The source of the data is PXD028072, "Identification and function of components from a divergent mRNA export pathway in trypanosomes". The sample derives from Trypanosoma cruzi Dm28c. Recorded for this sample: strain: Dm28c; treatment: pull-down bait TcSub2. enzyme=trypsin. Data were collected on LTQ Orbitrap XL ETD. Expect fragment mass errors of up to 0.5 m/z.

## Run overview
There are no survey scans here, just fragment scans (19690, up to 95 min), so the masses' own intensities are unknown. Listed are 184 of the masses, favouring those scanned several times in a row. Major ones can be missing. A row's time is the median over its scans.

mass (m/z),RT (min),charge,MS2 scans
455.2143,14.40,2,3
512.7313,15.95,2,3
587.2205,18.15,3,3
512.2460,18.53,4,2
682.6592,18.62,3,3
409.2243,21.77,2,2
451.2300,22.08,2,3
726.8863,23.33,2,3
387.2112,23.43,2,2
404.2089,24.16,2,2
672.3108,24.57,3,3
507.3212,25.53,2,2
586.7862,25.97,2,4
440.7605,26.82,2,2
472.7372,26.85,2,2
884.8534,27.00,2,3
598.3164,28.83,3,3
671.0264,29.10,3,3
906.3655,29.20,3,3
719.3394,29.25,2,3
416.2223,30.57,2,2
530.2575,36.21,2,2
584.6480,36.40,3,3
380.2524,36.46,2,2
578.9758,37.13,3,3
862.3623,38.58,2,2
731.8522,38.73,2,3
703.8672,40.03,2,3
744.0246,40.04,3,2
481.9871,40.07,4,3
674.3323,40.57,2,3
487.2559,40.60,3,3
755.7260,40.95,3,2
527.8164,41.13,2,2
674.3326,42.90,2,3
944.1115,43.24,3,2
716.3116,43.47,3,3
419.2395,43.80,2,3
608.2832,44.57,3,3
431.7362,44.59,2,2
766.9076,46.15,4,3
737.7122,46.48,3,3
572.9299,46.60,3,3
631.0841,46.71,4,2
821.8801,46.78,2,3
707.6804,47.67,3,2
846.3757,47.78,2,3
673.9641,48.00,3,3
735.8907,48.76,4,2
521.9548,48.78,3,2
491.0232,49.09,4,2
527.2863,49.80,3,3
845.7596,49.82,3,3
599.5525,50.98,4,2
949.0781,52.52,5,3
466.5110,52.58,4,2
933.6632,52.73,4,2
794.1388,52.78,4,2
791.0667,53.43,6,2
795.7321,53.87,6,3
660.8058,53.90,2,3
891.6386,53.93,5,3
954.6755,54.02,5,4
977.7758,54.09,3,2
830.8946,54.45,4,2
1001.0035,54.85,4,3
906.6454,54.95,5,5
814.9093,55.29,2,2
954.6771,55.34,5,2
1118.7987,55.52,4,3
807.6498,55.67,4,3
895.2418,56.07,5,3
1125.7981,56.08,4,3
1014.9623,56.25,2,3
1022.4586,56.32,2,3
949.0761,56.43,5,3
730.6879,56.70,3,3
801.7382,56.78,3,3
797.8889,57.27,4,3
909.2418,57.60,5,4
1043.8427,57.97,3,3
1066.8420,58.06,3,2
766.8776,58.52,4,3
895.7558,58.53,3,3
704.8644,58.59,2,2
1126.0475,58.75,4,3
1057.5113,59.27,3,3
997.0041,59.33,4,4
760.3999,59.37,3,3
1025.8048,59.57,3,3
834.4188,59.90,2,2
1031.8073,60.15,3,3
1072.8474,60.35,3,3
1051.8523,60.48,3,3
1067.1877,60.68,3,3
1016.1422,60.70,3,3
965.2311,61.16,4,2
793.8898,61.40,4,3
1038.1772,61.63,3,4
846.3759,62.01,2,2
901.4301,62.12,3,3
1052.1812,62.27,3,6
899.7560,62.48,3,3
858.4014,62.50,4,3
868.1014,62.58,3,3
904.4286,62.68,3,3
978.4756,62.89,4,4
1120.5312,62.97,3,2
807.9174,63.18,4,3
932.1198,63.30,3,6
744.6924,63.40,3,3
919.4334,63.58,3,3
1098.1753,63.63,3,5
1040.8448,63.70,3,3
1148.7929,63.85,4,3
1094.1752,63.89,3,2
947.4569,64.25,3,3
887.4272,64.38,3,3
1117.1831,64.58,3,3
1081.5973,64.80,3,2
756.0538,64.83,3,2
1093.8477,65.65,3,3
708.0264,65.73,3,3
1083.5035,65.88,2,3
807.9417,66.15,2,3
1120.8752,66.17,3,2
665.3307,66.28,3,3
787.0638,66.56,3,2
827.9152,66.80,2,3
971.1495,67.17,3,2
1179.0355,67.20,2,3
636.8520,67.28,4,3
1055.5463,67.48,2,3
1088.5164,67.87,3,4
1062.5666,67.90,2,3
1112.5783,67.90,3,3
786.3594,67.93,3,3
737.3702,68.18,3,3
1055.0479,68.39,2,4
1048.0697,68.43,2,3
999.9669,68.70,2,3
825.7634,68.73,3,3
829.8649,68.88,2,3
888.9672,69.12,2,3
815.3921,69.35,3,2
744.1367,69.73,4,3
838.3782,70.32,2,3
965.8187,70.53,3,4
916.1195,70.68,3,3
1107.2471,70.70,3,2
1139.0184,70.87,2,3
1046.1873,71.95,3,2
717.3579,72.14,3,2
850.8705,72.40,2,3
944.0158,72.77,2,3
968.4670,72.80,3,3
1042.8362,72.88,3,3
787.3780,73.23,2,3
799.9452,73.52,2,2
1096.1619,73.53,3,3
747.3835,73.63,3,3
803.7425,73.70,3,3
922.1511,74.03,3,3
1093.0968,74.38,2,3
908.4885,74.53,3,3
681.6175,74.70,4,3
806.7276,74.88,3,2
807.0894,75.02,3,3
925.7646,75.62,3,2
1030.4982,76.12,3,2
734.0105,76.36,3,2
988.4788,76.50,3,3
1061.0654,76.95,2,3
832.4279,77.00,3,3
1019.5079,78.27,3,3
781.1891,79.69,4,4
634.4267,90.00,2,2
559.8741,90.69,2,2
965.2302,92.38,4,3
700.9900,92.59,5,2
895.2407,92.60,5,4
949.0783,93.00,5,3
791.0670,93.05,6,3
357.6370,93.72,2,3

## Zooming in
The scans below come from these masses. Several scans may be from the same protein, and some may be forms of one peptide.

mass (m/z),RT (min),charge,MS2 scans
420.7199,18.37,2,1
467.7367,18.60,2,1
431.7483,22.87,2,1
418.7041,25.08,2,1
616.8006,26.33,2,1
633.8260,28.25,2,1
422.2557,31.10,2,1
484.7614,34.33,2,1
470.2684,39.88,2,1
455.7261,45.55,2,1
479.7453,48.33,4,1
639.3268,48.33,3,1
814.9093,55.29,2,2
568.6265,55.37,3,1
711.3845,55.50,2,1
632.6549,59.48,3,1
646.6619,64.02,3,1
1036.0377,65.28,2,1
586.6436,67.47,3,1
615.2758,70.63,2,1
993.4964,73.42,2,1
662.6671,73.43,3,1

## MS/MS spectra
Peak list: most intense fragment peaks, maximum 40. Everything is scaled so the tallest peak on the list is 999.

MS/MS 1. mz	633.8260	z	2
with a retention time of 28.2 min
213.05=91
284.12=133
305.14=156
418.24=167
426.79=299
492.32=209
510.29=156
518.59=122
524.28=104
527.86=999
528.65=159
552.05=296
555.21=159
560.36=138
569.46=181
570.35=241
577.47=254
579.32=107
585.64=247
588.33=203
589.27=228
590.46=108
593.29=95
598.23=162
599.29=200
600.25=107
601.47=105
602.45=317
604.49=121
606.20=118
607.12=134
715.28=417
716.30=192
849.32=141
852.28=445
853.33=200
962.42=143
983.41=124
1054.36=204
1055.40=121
Putative IDs:
1. LVAMHC(+57.02)HLGTK | 99%
Protein: Small ribosomal subunit protein uS2 (C3747_109g157, A0A2V2W7L0)
Fragment assignments:
213.05 b2
284.12 b3
305.14 y3
418.24 y4
426.79 y7^2
492.32 y8^2
510.29 b9^2
524.28 a5
527.86 y9^2
555.21 y5
577.47 y10^2
715.28 y6
716.30 y6 iso1
849.32 b7
852.28 y7
853.33 y7 iso1
962.42 b8
983.41 y8
1054.36 y9
1055.40 y9 iso1

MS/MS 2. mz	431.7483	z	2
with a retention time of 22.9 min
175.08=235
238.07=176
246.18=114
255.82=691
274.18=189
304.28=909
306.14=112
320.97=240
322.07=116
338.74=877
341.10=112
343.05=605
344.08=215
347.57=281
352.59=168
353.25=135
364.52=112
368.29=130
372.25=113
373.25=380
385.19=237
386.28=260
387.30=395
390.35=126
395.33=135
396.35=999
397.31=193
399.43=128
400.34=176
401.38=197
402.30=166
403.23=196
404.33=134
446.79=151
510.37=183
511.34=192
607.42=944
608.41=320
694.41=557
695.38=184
Putative IDs:
1. APSPHVVR | 99%
Protein: Heterogeneous nuclear ribonucleoprotein H/F (TCDM_07178, V5BF44)
Fragment assignments:
175.08 y1
238.07 b3-18
255.82 y4^2
274.18 y2
304.28 y5^2
353.25 b4
373.25 y3
396.35 y7^2
510.37 y4
607.42 y5
608.41 y5 iso1
694.41 y6
695.38 y6 iso1

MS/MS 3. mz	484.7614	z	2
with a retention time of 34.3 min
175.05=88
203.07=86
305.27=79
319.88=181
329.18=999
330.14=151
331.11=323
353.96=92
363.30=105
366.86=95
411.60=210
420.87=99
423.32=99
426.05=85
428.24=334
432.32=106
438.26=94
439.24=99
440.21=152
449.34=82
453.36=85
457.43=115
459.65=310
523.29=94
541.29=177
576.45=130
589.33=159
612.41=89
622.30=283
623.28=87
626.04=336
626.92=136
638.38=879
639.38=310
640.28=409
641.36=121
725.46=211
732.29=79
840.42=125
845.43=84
Putative IDs:
1. AGDSPLVGPR | 99%
Protein: Heterogeneous nuclear ribonucleoprotein H/F (TCDM_07178, V5BF44)
Fragment assignments:
175.05 y1
319.88 y6^2
329.18 y3
331.11 b4
363.30 y7^2
420.87 y8^2
428.24 y4
449.34 y9^2
523.29 b6-18 or y5-18
541.29 y5 or b6
622.30 b7-18
623.28 b7-18 iso1
638.38 y6
639.38 y6 iso1
640.28 b7
641.36 b7 iso1
725.46 y7
840.42 y8

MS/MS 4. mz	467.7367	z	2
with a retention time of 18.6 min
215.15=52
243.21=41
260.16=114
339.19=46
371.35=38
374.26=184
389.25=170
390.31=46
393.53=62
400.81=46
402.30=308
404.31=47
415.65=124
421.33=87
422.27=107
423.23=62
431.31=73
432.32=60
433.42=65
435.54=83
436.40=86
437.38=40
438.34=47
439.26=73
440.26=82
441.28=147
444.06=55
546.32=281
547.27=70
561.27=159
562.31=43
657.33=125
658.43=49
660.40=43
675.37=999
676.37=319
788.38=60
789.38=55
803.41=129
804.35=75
Putative IDs:
1. MKEGDVQK | 99%
Protein: Small ribosomal subunit protein uS2 (C3747_109g157, A0A2V2W7L0)
Fragment assignments:
243.21 b2-17
260.16 b2
371.35 b3-18
374.26 y3
389.25 b3
390.31 b3 iso1
402.30 y7^2
546.32 y5
547.27 y5 iso1
561.27 b5
562.31 b5 iso1
657.33 y6-18
660.40 b6
675.37 y6
676.37 y6 iso1
788.38 b7
803.41 y7
804.35 y7 iso1

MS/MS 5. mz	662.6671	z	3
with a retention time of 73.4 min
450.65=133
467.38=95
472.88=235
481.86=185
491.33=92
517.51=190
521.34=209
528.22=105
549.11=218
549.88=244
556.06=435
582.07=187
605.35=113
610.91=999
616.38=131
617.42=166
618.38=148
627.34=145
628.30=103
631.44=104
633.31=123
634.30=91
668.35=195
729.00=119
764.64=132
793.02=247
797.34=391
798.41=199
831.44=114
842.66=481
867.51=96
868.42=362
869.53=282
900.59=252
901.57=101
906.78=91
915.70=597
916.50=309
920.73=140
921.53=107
Putative IDs:
1. GVPYAATEESIAEFFAGVK | 90%
Protein: Heterogeneous nuclear ribonucleoprotein H/F (TCDM_07178, V5BF44)
Fragment assignments:
491.33 y9^2
521.34 y5
668.35 y6
797.34 y7
798.41 y7 iso1
842.66 b16^2
868.42 y8
915.70 y17^2
920.73 b18^2

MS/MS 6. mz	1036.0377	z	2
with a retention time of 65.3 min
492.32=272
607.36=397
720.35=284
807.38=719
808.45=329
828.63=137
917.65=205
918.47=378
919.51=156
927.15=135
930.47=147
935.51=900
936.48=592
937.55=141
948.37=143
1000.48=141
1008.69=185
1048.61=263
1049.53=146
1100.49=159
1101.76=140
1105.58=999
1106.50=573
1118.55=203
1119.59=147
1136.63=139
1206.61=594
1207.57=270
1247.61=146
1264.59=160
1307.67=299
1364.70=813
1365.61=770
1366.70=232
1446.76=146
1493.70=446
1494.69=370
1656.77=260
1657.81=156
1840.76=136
Putative IDs:
1. ISTLYEGTTGIQSLDFIGR | 99%
Protein: Putative acyl-CoA dehydrogenase (C4B63_137g1, A0A2V2UP04)
Fragment assignments:
492.32 y4
607.36 y5
720.35 y6
807.38 y7
808.45 y7 iso1
918.47 y8-17
919.51 y8-17 iso1
927.15 y17-18^2
935.51 y8
936.48 y8 iso1
948.37 b9-18
1048.61 y9
1049.53 y9 iso1
1105.58 y10
1106.50 y10 iso1
1118.55 b11-18
1119.59 b11-18 iso1
1136.63 b11
1206.61 y11
1207.57 y11 iso1
1247.61 b12-17
1264.59 b12
1307.67 y12
1364.70 y13
1365.61 y13 iso1
1446.76 b14-18
1493.70 y14
1494.69 y14 iso1
1656.77 y15
1657.81 y15 iso1

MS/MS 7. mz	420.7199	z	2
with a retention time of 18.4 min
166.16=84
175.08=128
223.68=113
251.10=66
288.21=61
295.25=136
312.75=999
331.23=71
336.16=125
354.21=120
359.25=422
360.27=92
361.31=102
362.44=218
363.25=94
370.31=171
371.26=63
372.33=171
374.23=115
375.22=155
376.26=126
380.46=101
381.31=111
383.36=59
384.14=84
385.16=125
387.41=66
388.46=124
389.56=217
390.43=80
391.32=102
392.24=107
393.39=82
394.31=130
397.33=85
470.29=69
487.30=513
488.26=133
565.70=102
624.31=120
Putative IDs:
1. TDHQALR | 99%
Protein: Small ribosomal subunit protein uS2 (C3747_109g157, A0A2V2W7L0)
Fragment assignments:
175.08 y1
288.21 y2
312.75 y5^2
336.16 b3-18
354.21 b3
359.25 y3
360.27 y3 iso1
370.31 y6^2
470.29 y4-17
487.30 y4
488.26 y4 iso1
624.31 y5

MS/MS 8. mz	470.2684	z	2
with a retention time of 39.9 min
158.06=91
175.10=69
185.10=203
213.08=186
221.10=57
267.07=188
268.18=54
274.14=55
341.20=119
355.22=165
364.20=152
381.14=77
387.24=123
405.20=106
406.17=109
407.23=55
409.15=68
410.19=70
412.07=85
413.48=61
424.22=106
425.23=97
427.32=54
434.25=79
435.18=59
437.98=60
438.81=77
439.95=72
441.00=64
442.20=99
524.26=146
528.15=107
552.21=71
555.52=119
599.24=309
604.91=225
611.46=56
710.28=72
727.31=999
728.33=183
Putative IDs:
1. LVQAFYAK | 90%
Protein: Putative U2 small nuclear ribonucleoprotein B (C3747_47g340c, A0A2V2WHW1)
Fragment assignments:
185.10 a2
213.08 b2
341.20 b3
364.20 y6^2 or y3-17
381.14 y3
412.07 b4
528.15 y4
599.24 y5
710.28 y6-17
727.31 y6
728.33 y6 iso1

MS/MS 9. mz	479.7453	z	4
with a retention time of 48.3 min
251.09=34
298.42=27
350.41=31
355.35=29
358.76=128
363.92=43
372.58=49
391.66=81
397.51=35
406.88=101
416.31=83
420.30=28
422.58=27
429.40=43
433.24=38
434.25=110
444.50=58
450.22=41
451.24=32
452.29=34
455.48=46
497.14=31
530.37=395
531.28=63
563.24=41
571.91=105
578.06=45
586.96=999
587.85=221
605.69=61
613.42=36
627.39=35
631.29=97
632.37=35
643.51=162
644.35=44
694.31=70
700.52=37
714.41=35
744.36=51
Putative IDs:
1. TKEGTNIIDLHMTWEK | 99%
Protein: Small ribosomal subunit protein uS2 (C3747_109g157, A0A2V2W7L0)
Fragment assignments:
391.66 y9^3
416.31 y6^2 or b4
530.37 y8^2
563.24 y4
586.96 y9^2
631.29 b6
632.37 b6 iso1
643.51 y10^2
694.31 y5
700.52 y11^2
744.36 b7

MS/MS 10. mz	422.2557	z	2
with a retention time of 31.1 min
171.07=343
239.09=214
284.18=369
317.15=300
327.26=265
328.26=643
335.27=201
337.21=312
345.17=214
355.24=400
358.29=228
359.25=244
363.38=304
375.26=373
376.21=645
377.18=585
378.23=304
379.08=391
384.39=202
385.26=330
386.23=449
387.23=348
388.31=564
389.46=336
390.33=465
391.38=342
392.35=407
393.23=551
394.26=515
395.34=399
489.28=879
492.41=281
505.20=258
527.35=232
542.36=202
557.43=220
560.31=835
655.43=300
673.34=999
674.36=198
Putative IDs:
1. VALATAAAR | 99%
Protein: Uncharacterized protein (TCDM_14502, V5BNT2)
Fragment assignments:
171.07 b2
284.18 b3
317.15 y3
327.26 a4
337.21 y7^2 or b4-18
355.24 b4
388.31 y4
489.28 y5
527.35 b6
542.36 y6-18
560.31 y6
673.34 y7
674.36 y7 iso1

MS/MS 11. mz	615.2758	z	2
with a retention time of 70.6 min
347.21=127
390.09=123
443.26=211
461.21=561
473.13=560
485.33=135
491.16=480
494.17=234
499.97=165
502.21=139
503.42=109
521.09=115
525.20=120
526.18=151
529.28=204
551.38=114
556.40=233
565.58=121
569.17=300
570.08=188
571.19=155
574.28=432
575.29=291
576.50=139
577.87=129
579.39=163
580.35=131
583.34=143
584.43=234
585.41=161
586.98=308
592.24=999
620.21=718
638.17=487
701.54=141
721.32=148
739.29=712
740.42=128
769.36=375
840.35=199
Putative IDs:
1. (-17.03)-QMFTFMNTAR | 99%
Protein: Putative acyl-CoA dehydrogenase (C4B63_137g1, A0A2V2UP04)
Fragment assignments:
347.21 y3
390.09 b3
461.21 y4
473.13 b4-18
491.16 b4
494.17 y8^2
592.24 y5
620.21 b5-18
638.17 b5
721.32 y6-18
739.29 y6
740.42 y6 iso1
769.36 b6
840.35 y7

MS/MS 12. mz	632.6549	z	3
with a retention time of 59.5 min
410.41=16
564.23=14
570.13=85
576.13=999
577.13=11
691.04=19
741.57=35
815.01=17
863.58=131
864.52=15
Putative IDs:
1. GLPFTSTEEDLREFVR | 90%
Protein: Heterogeneous nuclear ribonucleoprotein H/F (TCDM_07178, V5BF44)
Fragment assignments:
570.13 y14-18^3
576.13 y14^3
741.57 y12^2
863.58 y14^2

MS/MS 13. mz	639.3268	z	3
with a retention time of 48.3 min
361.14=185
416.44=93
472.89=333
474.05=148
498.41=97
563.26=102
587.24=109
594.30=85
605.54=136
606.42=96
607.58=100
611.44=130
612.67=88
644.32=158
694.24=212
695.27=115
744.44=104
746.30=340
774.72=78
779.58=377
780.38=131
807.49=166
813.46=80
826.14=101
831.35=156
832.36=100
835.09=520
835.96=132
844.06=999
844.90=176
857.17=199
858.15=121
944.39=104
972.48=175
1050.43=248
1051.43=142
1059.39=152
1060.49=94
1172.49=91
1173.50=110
The same neutral mass as scan 9, in a different charge state and at about the same time. Shared peaks include scan 9's b7, y4, y5 and y9^2.
Putative IDs:
1. TKEGTNIIDLHMTWEK | 99%
Protein: Small ribosomal subunit protein uS2 (C3747_109g157, A0A2V2W7L0)
Fragment assignments:
472.89 y7^2
563.26 y4
587.24 y9^2
694.24 y5
695.27 y5 iso1
744.44 b7
779.58 y13^2
813.46 y6-18
831.35 y6
832.36 y6 iso1
835.09 y14-18^2
844.06 y14^2
944.39 y7
972.48 b9
1059.39 y8
1060.49 y8 iso1
1172.49 y9

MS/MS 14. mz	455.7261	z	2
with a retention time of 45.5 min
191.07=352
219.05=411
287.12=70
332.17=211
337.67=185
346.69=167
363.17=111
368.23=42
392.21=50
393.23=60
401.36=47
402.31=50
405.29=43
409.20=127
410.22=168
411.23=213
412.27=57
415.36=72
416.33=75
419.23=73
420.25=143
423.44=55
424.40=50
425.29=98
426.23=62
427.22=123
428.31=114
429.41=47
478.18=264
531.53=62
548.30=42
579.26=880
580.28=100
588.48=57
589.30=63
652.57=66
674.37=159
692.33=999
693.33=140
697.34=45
Putative IDs:
1. AFLTDMGR | 99%
Protein: Putative acyl-CoA dehydrogenase (C4B63_137g1, A0A2V2UP04)
Fragment assignments:
191.07 a2
219.05 b2
332.17 b3
337.67 y6-18^2
346.69 y6^2
363.17 y3
405.29 a4
411.23 y7-18^2
415.36 b4-18
420.25 y7^2
478.18 y4
548.30 b5
579.26 y5
580.28 y5 iso1
674.37 y6-18
692.33 y6
693.33 y6 iso1

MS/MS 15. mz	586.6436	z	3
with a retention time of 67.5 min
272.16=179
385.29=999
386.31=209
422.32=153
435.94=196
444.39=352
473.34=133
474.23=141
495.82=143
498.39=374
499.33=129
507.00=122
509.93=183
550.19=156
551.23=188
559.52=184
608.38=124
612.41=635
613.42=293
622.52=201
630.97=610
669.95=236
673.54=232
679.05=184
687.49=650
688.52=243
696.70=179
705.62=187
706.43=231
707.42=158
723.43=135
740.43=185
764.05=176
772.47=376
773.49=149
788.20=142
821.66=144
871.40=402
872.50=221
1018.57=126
Putative IDs:
1. VDLC(+57.02)HFVFQNILPR | 99%
Protein: Putative acyl-CoA dehydrogenase (C4B63_137g1, A0A2V2UP04)
Fragment assignments:
272.16 y2
385.29 y3
386.31 y3 iso1
444.39 y7^2
498.39 y4
499.33 y4 iso1
509.93 b8^2
612.41 y5
613.42 y5 iso1
630.97 b10^2
687.49 b11^2
723.43 y6-17
740.43 y6
772.47 y12^2
871.40 b7
872.50 b7 iso1
1018.57 b8

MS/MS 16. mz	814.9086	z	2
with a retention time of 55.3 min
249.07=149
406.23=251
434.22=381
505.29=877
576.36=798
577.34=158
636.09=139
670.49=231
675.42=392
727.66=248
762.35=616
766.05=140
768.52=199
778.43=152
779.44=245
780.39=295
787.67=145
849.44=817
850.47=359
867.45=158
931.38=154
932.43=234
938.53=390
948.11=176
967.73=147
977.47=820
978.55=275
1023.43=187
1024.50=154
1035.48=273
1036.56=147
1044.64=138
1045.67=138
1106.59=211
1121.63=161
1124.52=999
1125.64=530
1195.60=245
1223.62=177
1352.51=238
Putative IDs:
1. YIEVFQSSVAAMQR | 99%
Protein: Heterogeneous nuclear ribonucleoprotein H/F (TCDM_07178, V5BF44)
Fragment assignments:
249.07 a2
406.23 b3
434.22 y3
505.29 y4 or b4
576.36 y5
577.34 y5 iso1
675.42 y6
762.35 y7
780.39 b6
849.44 y8
850.47 y8 iso1
867.45 b7
977.47 y9
978.55 y9 iso1
1035.48 b9-18
1036.56 b9-18 iso1
1106.59 b10-18 or y10-18
1124.52 y10
1125.64 y10 iso1
1195.60 b11
1223.62 y11

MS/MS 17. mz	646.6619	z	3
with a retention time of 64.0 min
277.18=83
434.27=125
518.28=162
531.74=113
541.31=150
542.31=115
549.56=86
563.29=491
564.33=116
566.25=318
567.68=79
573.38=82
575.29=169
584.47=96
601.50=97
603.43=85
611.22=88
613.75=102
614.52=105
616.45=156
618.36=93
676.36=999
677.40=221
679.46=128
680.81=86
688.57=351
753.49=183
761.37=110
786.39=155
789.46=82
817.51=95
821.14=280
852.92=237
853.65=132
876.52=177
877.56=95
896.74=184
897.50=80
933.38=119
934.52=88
Putative IDs:
1. SDVNKELFESLLEEASK | 99%
Protein: Putative acyl-CoA dehydrogenase (C4B63_137g1, A0A2V2UP04)
Fragment assignments:
434.27 y4
531.74 b9^2
563.29 y5
564.33 y5 iso1
566.25 b10-18^2
567.68 y10-18^2
575.29 b10^2
676.36 y6
677.40 y6 iso1
679.46 b12-18^2
688.57 b12^2
786.39 b7
789.46 y7
817.51 b14^2
852.92 b15^2
876.52 y8
877.56 y8 iso1
896.74 b16^2

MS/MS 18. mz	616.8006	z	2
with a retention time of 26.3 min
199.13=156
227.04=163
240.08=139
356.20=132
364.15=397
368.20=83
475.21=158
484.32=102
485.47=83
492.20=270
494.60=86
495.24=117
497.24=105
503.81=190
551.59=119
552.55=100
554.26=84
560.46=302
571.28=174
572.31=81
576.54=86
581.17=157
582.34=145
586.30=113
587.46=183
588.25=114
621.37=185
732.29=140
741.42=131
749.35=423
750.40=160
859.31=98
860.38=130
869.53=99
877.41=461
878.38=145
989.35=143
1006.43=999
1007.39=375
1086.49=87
Putative IDs:
1. ILEQQEQGC(+57.02)K | 99%
Protein: Heterogeneous nuclear ribonucleoprotein H/F (TCDM_07178, V5BF44)
Fragment assignments:
199.13 a2
227.04 b2
356.20 b3
364.15 y3
475.21 y4-17
484.32 b4
492.20 y4
503.81 y8^2
560.46 y9^2
621.37 y5
732.29 y6-17
741.42 b6
749.35 y6
750.40 y6 iso1
860.38 y7-17
869.53 b7
877.41 y7
878.38 y7 iso1
1006.43 y8
1007.39 y8 iso1
1086.49 b9

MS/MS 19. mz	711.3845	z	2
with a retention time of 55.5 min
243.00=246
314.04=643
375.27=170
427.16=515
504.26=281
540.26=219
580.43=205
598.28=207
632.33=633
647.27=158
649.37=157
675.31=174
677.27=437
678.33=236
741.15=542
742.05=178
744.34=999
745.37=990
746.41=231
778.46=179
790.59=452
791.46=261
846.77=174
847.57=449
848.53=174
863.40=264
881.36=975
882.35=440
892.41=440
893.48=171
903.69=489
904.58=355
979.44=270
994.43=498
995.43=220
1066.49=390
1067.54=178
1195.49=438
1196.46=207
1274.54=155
Putative IDs:
1. ILESSFIQESLR | 99%
Protein: non-specific serine/threonine protein kinase (TCDM_00285, V5C224)
Fragment assignments:
375.27 y3
504.26 y4
598.28 y10^2
632.33 y5
677.27 b6
678.33 b6 iso1
745.37 y6
746.41 y6 iso1
892.41 y7
893.48 y7 iso1
979.44 y8
1066.49 y9
1067.54 y9 iso1
1195.49 y10
1196.46 y10 iso1

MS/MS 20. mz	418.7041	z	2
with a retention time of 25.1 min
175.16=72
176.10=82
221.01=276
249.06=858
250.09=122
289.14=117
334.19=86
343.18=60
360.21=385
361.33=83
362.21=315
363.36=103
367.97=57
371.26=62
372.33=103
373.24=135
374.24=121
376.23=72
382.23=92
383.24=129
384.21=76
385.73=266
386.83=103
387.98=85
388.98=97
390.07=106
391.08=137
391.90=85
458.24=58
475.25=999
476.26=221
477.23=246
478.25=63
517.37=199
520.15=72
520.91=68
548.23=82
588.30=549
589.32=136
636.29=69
Putative IDs:
1. (-17.03)-QHIDANR | 99%
Protein: Heterogeneous nuclear ribonucleoprotein H/F (TCDM_07178, V5BF44)
Fragment assignments:
175.16 y1
249.06 b2
289.14 y2
334.19 a3
343.18 y3-17
360.21 y3
361.33 y3 iso1
362.21 b3
458.24 y4-17
475.25 y4
476.26 y4 iso1
477.23 b4
478.25 b4 iso1
548.23 b5
588.30 y5
589.32 y5 iso1

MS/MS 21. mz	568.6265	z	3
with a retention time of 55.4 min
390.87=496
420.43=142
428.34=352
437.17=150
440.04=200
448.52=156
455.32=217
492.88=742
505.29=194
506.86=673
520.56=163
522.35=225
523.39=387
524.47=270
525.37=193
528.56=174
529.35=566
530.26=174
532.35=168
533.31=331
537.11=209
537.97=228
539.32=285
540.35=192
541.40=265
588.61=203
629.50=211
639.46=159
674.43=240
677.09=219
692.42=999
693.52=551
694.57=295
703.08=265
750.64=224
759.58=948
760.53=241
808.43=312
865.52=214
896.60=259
Putative IDs:
1. DALEHEIGFYTPIAK | 99%
Protein: Putative acyl-CoA dehydrogenase (C4B63_137g1, A0A2V2UP04)
Fragment assignments:
420.43 y7^2
428.34 y4
505.29 y9^2
506.86 b9^2 or y13^3
529.35 y5
530.26 y5 iso1
588.61 b10^2
674.43 y6-18
692.42 y6
693.52 y6 iso1
703.08 y12^2
759.58 y13^2
808.43 b7
865.52 b8
896.60 y8

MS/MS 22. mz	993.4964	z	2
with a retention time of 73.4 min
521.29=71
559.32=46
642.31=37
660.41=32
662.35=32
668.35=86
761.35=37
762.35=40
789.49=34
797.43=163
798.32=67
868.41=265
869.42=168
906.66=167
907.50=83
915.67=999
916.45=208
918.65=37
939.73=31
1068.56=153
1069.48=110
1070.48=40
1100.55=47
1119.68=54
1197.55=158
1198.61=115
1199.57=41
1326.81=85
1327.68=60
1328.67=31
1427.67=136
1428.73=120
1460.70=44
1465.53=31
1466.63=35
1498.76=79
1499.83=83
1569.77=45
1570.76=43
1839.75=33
Same neutral mass as scan 5, at another charge and at about the same time. The peaks in common include scan 5's y5, y6, y7, y8 and y17^2.
Putative IDs:
1. GVPYAATEESIAEFFAGVK | 99%
Protein: Heterogeneous nuclear ribonucleoprotein H/F (TCDM_07178, V5BF44)
Fragment assignments:
521.29 y5
559.32 b6
642.31 b7-18
660.41 b7
668.35 y6
761.35 a8
789.49 b8
797.43 y7
798.32 y7 iso1
868.41 y8
869.42 y8 iso1
906.66 y17-18^2
915.67 y17^2
1068.56 y10
1069.48 y10 iso1
1100.55 b11-18
1197.55 y11
1198.61 y11 iso1
1326.81 y12
1327.68 y12 iso1
1427.67 y13
1428.73 y13 iso1
1465.53 b14
1466.63 b14 iso1
1498.76 y14
1499.83 y14 iso1
1569.77 y15
1570.76 y15 iso1
1839.75 b18

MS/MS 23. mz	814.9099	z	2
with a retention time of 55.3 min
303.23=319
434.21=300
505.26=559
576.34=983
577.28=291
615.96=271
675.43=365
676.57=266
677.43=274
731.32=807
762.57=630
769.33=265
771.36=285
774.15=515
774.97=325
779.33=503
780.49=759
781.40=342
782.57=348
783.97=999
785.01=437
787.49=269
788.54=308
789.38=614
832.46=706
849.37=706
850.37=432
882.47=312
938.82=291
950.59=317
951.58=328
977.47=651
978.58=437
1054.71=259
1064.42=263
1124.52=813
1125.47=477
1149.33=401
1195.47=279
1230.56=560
The same precursor as scan 16 and at about the same time. The peaks in common include scan 16's b11, y3, y5, y6, y7, y8, y9 and y10.
Putative IDs:
1. YIEVFQSSVAAMQR | 99%
Protein: Heterogeneous nuclear ribonucleoprotein H/F (TCDM_07178, V5BF44)
Fragment assignments:
303.23 y2
434.21 y3
505.26 y4 or b4
576.34 y5
577.28 y5 iso1
675.43 y6
762.57 y7
780.49 b6
781.40 b6 iso1
849.37 y8
850.37 y8 iso1
977.47 y9
978.58 y9 iso1
1124.52 y10
1125.47 y10 iso1
1195.47 b11

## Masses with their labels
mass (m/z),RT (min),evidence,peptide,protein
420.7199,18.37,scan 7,TDHQALR,Small ribosomal subunit protein uS2 (A0A2V2W7L0)
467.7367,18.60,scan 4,MKEGDVQK,Small ribosomal subunit protein uS2 (A0A2V2W7L0)
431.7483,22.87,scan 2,APSPHVVR,Heterogeneous nuclear ribonucleoprotein H/F (V5BF44)
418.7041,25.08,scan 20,(-17.03)-QHIDANR,Heterogeneous nuclear ribonucleoprotein H/F (V5BF44)
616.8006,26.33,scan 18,ILEQQEQGC(+57.02)K,Heterogeneous nuclear ribonucleoprotein H/F (V5BF44)
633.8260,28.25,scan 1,LVAMHC(+57.02)HLGTK,Small ribosomal subunit protein uS2 (A0A2V2W7L0)
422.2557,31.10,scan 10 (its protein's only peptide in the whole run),VALATAAAR,Uncharacterized protein (V5BNT2) (rests on one peptide)
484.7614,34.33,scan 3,AGDSPLVGPR,Heterogeneous nuclear ribonucleoprotein H/F (V5BF44)
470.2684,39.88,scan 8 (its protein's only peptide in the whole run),LVQAFYAK,Putative U2 small nuclear ribonucleoprotein B (A0A2V2WHW1) (rests on one peptide)
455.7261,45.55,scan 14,AFLTDMGR,Putative acyl-CoA dehydrogenase (A0A2V2UP04)
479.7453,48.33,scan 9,TKEGTNIIDLHMTWEK,Small ribosomal subunit protein uS2 (A0A2V2W7L0)
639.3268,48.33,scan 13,TKEGTNIIDLHMTWEK,Small ribosomal subunit protein uS2 (A0A2V2W7L0)
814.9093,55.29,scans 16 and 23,YIEVFQSSVAAMQR,Heterogeneous nuclear ribonucleoprotein H/F (V5BF44)
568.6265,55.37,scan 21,DALEHEIGFYTPIAK,Putative acyl-CoA dehydrogenase (A0A2V2UP04)
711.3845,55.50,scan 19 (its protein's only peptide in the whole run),ILESSFIQESLR,non-specific serine/threonine protein kinase (V5C224) (rests on one peptide)
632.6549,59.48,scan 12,GLPFTSTEEDLREFVR,Heterogeneous nuclear ribonucleoprotein H/F (V5BF44)
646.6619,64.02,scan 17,SDVNKELFESLLEEASK,Putative acyl-CoA dehydrogenase (A0A2V2UP04)
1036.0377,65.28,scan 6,ISTLYEGTTGIQSLDFIGR,Putative acyl-CoA dehydrogenase (A0A2V2UP04)
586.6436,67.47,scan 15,VDLC(+57.02)HFVFQNILPR,Putative acyl-CoA dehydrogenase (A0A2V2UP04)
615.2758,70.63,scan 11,(-17.03)-QMFTFMNTAR,Putative acyl-CoA dehydrogenase (A0A2V2UP04)
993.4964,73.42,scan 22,GVPYAATEESIAEFFAGVK,Heterogeneous nuclear ribonucleoprotein H/F (V5BF44)
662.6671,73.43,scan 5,GVPYAATEESIAEFFAGVK,Heterogeneous nuclear ribonucleoprotein H/F (V5BF44)

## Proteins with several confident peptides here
- Scans 1, 4, 7, 9 and 13: 4 peptides of Small ribosomal subunit protein uS2 (C3747_109g157, A0A2V2W7L0). These scans cover residues 13-31, 45-60 and 132-138 of its 245 residues.
- Scans 2, 3, 5, 12, 16, 18, 20, 22 and 23: 7 peptides of Heterogeneous nuclear ribonucleoprotein H/F (TCDM_07178, V5BF44). These scans cover residues 91-97, 112-121, 129-144, 222-231, 311-318, 321-339 and 384-397 of its 424 residues.
- Scans 6, 11, 14, 15, 17 and 21: 6 peptides of Putative acyl-CoA dehydrogenase (C4B63_137g1, A0A2V2UP04). These scans cover residues 55-71, 311-320, 386-393, 408-422, 460-478 and 586-599 of its 624 residues.